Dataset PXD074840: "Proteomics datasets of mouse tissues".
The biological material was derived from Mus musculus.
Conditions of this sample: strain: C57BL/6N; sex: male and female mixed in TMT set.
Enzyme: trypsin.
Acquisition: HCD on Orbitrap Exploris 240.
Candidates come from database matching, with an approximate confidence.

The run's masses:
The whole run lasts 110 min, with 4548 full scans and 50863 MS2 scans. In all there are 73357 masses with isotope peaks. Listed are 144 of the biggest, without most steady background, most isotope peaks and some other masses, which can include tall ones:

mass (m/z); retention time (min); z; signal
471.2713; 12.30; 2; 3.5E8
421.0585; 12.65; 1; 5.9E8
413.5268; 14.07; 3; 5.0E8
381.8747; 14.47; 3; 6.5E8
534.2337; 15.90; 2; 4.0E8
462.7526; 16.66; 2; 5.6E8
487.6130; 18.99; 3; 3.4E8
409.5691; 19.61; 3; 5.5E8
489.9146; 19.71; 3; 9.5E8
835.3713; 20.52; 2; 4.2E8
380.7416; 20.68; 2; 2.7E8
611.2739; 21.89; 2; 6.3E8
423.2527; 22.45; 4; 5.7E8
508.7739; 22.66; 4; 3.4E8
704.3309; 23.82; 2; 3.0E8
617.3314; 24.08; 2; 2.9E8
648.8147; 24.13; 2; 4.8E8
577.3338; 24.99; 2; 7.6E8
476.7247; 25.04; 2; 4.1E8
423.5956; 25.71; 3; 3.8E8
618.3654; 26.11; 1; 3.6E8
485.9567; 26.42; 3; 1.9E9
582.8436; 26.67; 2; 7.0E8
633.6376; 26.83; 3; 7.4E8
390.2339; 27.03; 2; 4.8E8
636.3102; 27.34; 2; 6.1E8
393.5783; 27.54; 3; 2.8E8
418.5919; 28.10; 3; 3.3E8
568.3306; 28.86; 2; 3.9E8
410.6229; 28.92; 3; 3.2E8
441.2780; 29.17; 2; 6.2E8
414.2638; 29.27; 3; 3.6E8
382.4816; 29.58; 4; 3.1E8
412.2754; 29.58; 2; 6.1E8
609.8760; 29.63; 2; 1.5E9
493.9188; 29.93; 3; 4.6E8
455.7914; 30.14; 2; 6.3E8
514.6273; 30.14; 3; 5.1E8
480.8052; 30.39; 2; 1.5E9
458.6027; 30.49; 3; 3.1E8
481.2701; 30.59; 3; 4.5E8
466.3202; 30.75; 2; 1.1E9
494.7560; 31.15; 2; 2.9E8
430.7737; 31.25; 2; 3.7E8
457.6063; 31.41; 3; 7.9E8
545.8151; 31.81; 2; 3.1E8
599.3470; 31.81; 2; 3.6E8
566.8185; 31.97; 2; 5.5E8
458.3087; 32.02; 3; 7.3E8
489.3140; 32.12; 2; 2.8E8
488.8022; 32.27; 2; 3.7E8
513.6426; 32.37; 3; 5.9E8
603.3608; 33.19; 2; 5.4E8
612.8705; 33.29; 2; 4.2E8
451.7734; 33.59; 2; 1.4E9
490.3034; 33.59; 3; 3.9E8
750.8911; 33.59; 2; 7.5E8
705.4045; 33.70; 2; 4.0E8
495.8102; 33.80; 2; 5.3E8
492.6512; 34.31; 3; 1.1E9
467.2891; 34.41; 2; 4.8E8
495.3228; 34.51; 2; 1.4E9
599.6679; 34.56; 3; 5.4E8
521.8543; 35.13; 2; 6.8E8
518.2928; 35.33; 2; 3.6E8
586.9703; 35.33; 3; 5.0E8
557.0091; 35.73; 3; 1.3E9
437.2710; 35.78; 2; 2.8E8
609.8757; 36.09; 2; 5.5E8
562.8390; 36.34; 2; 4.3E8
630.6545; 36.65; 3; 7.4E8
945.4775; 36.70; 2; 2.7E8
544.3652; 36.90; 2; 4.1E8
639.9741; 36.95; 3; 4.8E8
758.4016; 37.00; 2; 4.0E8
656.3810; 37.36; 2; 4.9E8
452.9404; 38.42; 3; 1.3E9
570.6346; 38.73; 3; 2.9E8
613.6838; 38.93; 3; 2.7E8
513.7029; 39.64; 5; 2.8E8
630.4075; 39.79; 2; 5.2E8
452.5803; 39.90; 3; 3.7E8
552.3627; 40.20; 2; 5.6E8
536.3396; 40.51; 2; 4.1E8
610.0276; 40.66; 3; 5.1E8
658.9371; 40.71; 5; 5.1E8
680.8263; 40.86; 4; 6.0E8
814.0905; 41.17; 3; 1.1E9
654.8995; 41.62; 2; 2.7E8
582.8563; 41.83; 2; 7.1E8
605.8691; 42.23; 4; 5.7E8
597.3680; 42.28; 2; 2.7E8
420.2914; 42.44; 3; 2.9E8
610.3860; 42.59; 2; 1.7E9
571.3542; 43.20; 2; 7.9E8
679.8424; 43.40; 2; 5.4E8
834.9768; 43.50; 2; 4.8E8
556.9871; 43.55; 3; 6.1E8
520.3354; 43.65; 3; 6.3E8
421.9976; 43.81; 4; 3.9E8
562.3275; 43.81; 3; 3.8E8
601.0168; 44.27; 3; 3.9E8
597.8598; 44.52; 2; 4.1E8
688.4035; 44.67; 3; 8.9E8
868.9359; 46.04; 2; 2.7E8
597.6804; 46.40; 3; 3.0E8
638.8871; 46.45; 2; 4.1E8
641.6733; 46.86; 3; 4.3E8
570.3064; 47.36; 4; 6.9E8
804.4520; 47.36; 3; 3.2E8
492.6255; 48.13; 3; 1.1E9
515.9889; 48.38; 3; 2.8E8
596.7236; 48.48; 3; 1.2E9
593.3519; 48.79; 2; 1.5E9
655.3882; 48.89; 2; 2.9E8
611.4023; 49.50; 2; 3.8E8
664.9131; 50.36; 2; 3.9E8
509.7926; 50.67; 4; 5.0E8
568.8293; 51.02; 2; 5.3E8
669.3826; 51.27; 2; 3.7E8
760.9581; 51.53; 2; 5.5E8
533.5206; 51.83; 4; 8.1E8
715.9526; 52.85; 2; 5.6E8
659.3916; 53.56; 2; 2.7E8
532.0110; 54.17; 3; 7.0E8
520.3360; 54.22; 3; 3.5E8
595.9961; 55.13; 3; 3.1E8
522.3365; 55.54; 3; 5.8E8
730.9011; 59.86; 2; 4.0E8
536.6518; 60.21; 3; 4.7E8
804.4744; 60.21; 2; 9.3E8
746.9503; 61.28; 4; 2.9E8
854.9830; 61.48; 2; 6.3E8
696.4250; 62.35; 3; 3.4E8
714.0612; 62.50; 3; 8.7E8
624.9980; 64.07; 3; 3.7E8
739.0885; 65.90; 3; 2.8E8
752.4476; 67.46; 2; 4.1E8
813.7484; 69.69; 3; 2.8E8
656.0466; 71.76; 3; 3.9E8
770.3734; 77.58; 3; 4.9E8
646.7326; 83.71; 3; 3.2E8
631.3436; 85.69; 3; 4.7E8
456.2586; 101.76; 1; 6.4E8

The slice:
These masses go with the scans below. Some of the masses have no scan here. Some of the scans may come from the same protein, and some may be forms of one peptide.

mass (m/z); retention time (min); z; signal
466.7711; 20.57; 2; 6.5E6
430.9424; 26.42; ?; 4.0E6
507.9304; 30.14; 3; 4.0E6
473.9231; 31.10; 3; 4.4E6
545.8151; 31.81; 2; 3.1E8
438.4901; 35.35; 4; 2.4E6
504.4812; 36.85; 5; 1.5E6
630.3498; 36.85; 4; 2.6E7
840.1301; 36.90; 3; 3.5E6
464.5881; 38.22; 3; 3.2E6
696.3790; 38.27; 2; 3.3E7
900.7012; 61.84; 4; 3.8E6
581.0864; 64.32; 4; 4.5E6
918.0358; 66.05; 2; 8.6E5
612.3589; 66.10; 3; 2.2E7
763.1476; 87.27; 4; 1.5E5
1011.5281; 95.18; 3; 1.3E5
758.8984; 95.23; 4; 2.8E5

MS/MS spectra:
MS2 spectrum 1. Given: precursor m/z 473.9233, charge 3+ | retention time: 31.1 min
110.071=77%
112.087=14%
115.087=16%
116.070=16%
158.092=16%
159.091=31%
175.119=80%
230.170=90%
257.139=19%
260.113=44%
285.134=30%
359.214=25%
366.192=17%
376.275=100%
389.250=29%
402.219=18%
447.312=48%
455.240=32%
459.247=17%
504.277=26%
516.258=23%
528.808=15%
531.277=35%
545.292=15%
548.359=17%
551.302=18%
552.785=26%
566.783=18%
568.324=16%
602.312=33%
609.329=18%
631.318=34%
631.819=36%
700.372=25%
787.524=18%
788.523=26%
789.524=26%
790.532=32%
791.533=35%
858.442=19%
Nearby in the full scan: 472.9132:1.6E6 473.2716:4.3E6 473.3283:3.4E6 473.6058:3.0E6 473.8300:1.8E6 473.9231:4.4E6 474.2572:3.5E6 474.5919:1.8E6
Suggested sequence: (tmt)-EWGTGRDTLR
Certainty: firm
From: Sarcoplasmic/endoplasmic reticulum calcium ATPase 1 (Atp2a1, Q8R429)
Fragment ions: whole tag (230.17), y1 (175.12), y9^2 (531.28), b3 (602.31), immonium W (159.09), y3 (389.25), y4 (504.28), y6-NH3 (700.37), b1 (359.21), b7^2 (516.26), y8-NH3 (858.44), b8^2 (566.78), y1-NH3 (158.09), b2 (545.29), immonium R-NH3 (112.09)

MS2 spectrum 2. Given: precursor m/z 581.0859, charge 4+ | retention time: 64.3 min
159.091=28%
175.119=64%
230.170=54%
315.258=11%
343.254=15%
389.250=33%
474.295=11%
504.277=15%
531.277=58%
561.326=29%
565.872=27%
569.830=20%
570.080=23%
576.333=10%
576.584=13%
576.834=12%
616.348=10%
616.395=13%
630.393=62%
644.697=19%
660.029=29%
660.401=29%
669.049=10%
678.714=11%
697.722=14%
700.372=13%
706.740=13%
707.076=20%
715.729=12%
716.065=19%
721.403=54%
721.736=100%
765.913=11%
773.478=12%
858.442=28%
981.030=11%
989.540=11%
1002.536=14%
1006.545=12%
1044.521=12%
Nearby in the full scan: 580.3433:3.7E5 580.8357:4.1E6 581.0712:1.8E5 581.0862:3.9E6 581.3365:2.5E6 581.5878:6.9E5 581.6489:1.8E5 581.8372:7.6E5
Suggested sequence: (tmt)-IMSVIK(tmt)EWGTGRDTLR at M+1
Certainty: firm
From: Sarcoplasmic/endoplasmic reticulum calcium ATPase 1 (Atp2a1, Q8R429)
Fragment ions: y1 (175.12), b7^2 (630.39), y9^2 (531.28), whole tag (230.17), y3 (389.25), b3 (561.33), y15^3 (660.03), y8-NH3 (858.44), immonium W (159.09), b6^2 (565.87), b13^3 (644.70), y4 (504.28), b1 (343.25), y6-NH3 (700.37), prec-NH3^4 (576.58), b5 (773.48), y9-NH3 (1044.52), prec-NH3^4 13C (576.83), b2 (474.30), y11-NH3^2 (765.91), y15-NH3^2 (981.03), y15^2 (989.54), a1 (315.26), prec-H2O^4 (576.33), y14^3 (616.35)

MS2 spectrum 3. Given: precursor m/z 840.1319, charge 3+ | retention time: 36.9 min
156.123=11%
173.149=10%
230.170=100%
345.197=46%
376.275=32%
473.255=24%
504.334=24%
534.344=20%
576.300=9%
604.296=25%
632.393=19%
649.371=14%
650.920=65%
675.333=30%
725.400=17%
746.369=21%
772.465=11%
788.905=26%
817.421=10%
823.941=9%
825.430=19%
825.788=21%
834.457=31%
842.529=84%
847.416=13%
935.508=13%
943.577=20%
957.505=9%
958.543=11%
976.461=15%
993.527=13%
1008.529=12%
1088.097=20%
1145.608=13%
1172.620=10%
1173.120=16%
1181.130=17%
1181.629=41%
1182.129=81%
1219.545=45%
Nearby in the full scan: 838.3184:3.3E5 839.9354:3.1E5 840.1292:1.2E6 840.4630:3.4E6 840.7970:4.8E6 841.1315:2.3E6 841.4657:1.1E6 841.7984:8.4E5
Suggested sequence: (tmt)-DTPPK(tmt)REEMVLDDSAK(tmt)
Certainty: good
From: Sarcoplasmic/endoplasmic reticulum calcium ATPase 1 (Atp2a1, Q8R429)
Fragment ions: whole tag (230.17), b1 (345.20), y1 (376.28), prec-NH3^3 (834.46), y3 (534.34), y15^3 (725.40), y4 (649.37), b12^2 (935.51), y7-H2O (958.54)

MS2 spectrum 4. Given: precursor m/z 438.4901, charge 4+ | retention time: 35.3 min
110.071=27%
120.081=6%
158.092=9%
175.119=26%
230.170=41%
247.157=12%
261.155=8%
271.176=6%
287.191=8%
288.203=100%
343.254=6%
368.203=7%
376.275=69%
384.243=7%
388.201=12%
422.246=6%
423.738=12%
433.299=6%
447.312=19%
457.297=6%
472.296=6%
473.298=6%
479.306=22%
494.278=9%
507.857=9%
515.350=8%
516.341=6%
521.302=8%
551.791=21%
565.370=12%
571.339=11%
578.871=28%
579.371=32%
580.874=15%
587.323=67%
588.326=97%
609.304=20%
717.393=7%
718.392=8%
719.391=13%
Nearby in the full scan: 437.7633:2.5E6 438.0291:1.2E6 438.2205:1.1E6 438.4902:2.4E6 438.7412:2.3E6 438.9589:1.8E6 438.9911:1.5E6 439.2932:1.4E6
Suggested sequence: (tmt)-REEMVLDDSAK(tmt)
Certainty: firm
From: Sarcoplasmic/endoplasmic reticulum calcium ATPase 1 (Atp2a1, Q8R429)
Fragment ions: y1 (376.28), whole tag (230.17), b7^2 (551.79), b8^2 (609.30), y2 (447.31), b4^2 (388.20), b6^2 (494.28)

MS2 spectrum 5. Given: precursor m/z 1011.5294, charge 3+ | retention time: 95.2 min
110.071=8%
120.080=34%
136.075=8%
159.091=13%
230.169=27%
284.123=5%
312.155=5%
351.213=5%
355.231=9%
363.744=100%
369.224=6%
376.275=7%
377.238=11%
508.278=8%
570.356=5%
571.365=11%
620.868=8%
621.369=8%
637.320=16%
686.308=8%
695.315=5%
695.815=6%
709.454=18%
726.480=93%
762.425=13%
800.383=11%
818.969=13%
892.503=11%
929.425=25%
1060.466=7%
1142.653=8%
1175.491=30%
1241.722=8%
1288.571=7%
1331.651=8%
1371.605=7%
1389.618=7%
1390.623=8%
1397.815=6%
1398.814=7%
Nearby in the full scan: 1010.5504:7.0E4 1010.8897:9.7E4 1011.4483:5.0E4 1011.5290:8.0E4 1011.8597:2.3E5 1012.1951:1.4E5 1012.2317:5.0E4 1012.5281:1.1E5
Suggested sequence: (tmt)-FMEYEMDLTFVGVVGMLDPPRK(tmt)
Certainty: firm
From: Sarcoplasmic/endoplasmic reticulum calcium ATPase 1 (Atp2a1, Q8R429)
Fragment ions: y4^2 (363.74), y4 (726.48), immonium F (120.08), b7 (1175.49), whole tag (230.17), b5 (929.43), y4-NH3 (709.45), b3 (637.32), b4 (800.38), b1 (377.24), y4-NH3^2 (355.23), immonium Y (136.08), y9 (1241.72), b9 13C (1390.62), y9^2 (621.37), y8 (1142.65), b2 (508.28), y1 (376.28), b6 (1060.47), b9 (1389.62), y11 13C (1398.81), b8 (1288.57), b9-H2O (1371.61), y11 (1397.82), int. PPR (351.21)

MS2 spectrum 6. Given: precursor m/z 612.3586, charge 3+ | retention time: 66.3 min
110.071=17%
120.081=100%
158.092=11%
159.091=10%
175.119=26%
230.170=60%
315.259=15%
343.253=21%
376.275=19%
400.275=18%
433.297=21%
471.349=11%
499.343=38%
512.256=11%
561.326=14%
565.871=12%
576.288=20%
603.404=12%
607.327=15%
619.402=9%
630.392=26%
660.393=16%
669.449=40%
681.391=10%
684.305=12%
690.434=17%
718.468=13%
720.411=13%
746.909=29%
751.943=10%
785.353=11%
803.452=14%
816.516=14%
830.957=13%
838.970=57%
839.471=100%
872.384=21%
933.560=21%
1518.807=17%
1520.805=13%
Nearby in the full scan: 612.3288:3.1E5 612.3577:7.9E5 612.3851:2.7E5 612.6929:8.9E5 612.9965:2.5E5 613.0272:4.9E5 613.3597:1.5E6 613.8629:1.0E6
Suggested sequence: (tmt)-IMSVIK(tmt)EWGTGR
Certainty: firm
From: Sarcoplasmic/endoplasmic reticulum calcium ATPase 1 (Atp2a1, Q8R429)
Fragment ions: whole tag (230.17), y11^2 (746.91), y1 (175.12), b7^2 (630.39), b1 (343.25), y5 (576.29), b4 (660.39), a1 (315.26), b3 (561.33), b6^2 (565.87), y1-NH3 (158.09), b9^2 (751.94), y10^2 (681.39), immonium W (159.09)
Probable co-eluting peptide: (tmt)-LGVLGFFSTGDEHAR, 3+, precursor 612.33. Ions: b2 (400.28), b3 (499.34), y4 (512.26), b5 (669.45), y6 (684.31), y7 (785.35), b6 (816.52), y8 (872.38)

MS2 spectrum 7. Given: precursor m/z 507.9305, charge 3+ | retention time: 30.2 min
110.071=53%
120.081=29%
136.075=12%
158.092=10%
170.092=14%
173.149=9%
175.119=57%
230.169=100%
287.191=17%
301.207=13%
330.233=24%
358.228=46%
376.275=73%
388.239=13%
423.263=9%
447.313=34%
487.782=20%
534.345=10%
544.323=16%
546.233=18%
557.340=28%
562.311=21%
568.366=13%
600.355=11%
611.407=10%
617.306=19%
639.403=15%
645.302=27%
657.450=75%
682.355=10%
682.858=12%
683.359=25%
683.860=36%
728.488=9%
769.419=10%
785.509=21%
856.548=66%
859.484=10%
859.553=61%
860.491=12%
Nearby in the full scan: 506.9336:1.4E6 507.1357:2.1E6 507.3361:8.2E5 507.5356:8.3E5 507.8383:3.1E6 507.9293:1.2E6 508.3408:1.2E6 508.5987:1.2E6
Suggested sequence: REEMVLDDSAK(tmt)
Certainty: firm
From: Sarcoplasmic/endoplasmic reticulum calcium ATPase 1 (Atp2a1, Q8R429)
Fragment ions: whole tag (230.17), y1 (376.28), y2 (447.31), b5 (645.30), a5 (617.31), b4 (546.23), y3 (534.35)

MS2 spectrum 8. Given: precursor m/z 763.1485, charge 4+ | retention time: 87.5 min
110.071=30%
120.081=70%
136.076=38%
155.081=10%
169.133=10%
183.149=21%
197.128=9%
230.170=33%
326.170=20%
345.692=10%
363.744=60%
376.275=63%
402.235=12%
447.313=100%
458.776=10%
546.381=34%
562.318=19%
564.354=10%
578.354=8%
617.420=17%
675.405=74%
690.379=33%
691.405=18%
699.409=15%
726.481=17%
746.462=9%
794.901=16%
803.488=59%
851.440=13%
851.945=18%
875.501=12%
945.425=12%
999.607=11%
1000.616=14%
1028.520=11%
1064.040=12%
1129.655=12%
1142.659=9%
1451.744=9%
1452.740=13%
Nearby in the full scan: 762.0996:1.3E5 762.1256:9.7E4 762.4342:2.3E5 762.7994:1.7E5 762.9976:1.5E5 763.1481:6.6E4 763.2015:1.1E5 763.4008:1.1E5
Suggested sequence: (tmt)-FM(ox)EYEMDLTFVGVVGMLDPPRK(tmt) at M+1
Certainty: tentative
From: Sarcoplasmic/endoplasmic reticulum calcium ATPase 1 (Atp2a1, Q8R429), if the peptide is right
Fragment ions: immonium F (120.08), y1 (376.28), y4^2 (363.74), immonium Y (136.08), whole tag (230.17), int. LDP (326.17), y4 (726.48), y11^2 (699.41), b5 (945.43), y8 (1142.66)

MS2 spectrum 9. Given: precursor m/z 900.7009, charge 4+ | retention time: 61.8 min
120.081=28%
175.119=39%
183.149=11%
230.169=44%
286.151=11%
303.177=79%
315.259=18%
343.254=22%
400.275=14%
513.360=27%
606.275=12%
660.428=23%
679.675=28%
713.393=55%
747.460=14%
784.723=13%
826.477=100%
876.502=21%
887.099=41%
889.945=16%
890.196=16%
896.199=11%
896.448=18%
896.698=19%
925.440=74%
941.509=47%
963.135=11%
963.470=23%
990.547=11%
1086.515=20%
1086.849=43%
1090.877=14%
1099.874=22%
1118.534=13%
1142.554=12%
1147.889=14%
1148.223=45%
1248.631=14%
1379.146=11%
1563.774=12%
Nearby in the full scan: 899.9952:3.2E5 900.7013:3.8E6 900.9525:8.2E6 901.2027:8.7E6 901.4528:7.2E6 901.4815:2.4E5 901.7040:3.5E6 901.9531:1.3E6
Suggested sequence: (tmt)-IGIFSENEEVTDRAYTGREFDDLPLAEQR
Certainty: firm
From: Sarcoplasmic/endoplasmic reticulum calcium ATPase 1 (Atp2a1, Q8R429)
Fragment ions: y7 (826.48), y2 (303.18), b22^3 (925.44), y6 (713.39), y8 (941.51), whole tag (230.17), y28^3 13C (1086.85), b21^3 (887.10), y1 (175.12), immonium F (120.08), y17^3 (679.68), b3 (513.36), b23^3 13C (963.47), b4 (660.43), b27^3 (1099.87), b1 (343.25), b6 (876.50), y28^3 (1086.52), prec-NH3^4 13C (896.70), a1 (315.26), prec-NH3^4 (896.45), b9 (1248.63), b2 (400.28), b5 (747.46), y19-NH3^2 (1118.53), y20^3 (784.72), b28^3 (1142.55), b12 (1563.77), y2-NH3 (286.15), b22-NH3^2 (1379.15), b23^3 (963.14), prec-H2O^4 (896.20), b7 (990.55)

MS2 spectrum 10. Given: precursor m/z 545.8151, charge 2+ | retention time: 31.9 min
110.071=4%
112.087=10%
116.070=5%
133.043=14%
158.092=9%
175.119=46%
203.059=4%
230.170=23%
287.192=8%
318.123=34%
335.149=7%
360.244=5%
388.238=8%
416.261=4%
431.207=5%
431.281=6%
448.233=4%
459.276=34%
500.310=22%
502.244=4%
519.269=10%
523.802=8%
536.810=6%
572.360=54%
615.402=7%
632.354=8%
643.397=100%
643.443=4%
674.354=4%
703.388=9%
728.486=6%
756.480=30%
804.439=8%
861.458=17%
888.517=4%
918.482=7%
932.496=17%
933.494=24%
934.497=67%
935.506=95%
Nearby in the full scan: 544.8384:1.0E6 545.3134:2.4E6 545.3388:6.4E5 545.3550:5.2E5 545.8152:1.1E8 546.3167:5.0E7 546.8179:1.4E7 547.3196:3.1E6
Suggested sequence: (tmt)-GTAIAIC(cam)R
Certainty: firm
From: Sarcoplasmic/endoplasmic reticulum calcium ATPase 1 (Atp2a1, Q8R429)
Fragment ions: b5 (643.40), b4 (572.36), y1 (175.12), y2-NH3 (318.12), b3 (459.28), b6 (756.48), whole tag (230.17), immonium C(cam) (133.04), immonium R-NH3 (112.09), y4 (519.27), y6 (703.39), y1-NH3 (158.09), b2 (388.24), b1 (287.19), y7 (804.44), y5 (632.35), y2 (335.15), a5 (615.40), a6 (728.49), a3 (431.28), prec-H2O^2 (536.81), y3-NH3 (431.21), a2 (360.24), y4-NH3 (502.24), y3 (448.23)

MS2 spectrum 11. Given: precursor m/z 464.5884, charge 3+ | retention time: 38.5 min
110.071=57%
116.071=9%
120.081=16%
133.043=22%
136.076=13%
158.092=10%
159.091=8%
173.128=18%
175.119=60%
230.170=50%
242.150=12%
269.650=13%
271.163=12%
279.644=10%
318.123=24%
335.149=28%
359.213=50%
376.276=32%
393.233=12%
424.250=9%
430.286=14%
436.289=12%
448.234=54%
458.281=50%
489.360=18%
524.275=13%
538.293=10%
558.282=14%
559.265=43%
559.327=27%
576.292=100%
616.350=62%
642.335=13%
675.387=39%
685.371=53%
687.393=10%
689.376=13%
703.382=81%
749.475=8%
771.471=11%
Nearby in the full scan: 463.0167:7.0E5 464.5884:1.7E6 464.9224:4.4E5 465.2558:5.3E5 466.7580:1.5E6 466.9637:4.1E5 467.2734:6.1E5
Suggested sequence: (tmt)-EVTGSIQLC(cam)R
Certainty: firm
From: Sarcoplasmic/endoplasmic reticulum calcium ATPase 1 (Atp2a1, Q8R429)
Fragment ions: y4 (576.29), b5 (703.38), b4 (616.35), y1 (175.12), y3 (448.23), b5-H2O (685.37), whole tag (230.17), b2 (458.28), b1 (359.21), y4-NH3 (559.27), a5 (675.39), y2 (335.15), b3 (559.33), y2-NH3 (318.12), immonium C(cam) (133.04), y4-H2O (558.28), a2 (430.29), y5 (689.38), int. IQ (242.15), y1-NH3 (158.09)

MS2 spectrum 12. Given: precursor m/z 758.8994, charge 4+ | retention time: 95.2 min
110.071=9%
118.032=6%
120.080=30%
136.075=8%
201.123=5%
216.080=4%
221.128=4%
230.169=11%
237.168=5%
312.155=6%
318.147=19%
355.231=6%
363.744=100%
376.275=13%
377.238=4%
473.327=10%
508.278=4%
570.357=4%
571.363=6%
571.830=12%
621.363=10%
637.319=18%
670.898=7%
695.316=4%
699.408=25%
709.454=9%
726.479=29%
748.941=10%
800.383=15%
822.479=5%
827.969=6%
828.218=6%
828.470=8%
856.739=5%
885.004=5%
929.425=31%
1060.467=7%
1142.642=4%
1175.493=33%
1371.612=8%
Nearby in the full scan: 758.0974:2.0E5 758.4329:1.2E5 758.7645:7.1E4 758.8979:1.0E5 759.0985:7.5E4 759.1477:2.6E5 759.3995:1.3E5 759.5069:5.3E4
The same neutral mass as scan 5, at another charge and at about the same time. The peaks in common include scan 5's b5, b6, b7, y1, y4, y4^2, y8 and y9^2.
Suggested sequence: (tmt)-FMEYEMDLTFVGVVGMLDPPRK(tmt)
Certainty: firm
From: Sarcoplasmic/endoplasmic reticulum calcium ATPase 1 (Atp2a1, Q8R429)
Fragment ions: y4^2 (363.74), b7 (1175.49), b5 (929.43), immonium F (120.08), y4 (726.48), y11^2 (699.41), b3 (637.32), b4 (800.38), y1 (376.28), y8^2 (571.83), whole tag (230.17), y9^2 (621.36), y12^2 (748.94), y4-NH3 (709.45), b9-H2O (1371.61), immonium Y (136.08), b6 (1060.47), y10^2 (670.90), y4-NH3^2 (355.23), y13^2 (822.48), y8 (1142.64), b2 (508.28), b1 (377.24)

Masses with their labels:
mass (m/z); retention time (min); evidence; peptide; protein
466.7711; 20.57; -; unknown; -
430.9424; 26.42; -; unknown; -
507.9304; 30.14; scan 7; REEMVLDDSAK(tmt); Atp2a1
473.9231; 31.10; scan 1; (tmt)-EWGTGRDTLR; Atp2a1
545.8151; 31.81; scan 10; (tmt)-GTAIAIC(cam)R; Atp2a1
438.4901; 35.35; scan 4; (tmt)-REEMVLDDSAK(tmt); Atp2a1
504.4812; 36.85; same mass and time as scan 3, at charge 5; (tmt)-DTPPK(tmt)REEMVLDDSAK(tmt); Atp2a1
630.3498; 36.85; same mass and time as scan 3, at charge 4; (tmt)-DTPPK(tmt)REEMVLDDSAK(tmt); Atp2a1
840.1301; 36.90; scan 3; (tmt)-DTPPK(tmt)REEMVLDDSAK(tmt); Atp2a1
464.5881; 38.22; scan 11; (tmt)-EVTGSIQLC(cam)R; Atp2a1
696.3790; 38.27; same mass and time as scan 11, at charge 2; (tmt)-EVTGSIQLC(cam)R; Atp2a1
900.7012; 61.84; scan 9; (tmt)-IGIFSENEEVTDRAYTGREFDDLPLAEQR; Atp2a1
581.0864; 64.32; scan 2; (tmt)-IMSVIK(tmt)EWGTGRDTLR at M+1; Atp2a1
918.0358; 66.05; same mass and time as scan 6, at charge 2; (tmt)-IMSVIK(tmt)EWGTGR; Atp2a1
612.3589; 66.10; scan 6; (tmt)-IMSVIK(tmt)EWGTGR; Atp2a1
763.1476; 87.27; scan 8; (tmt)-FM(ox)EYEMDLTFVGVVGMLDPPRK(tmt) at M+1 (uncertain); Atp2a1, if the peptide is right
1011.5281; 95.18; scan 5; (tmt)-FMEYEMDLTFVGVVGMLDPPRK(tmt); Atp2a1
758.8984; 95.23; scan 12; (tmt)-FMEYEMDLTFVGVVGMLDPPRK(tmt); Atp2a1

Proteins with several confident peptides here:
- Scans 1, 2, 3, 4, 5, 6, 7, 9, 10, 11 and 12: 9 peptides of Sarcoplasmic/endoplasmic reticulum calcium ATPase 1 (Atp2a1, Q8R429). These scans cover residues 545-560, 568-615, 630-637 and 639-667 of its 994 residues. Scan 8 may belong here too.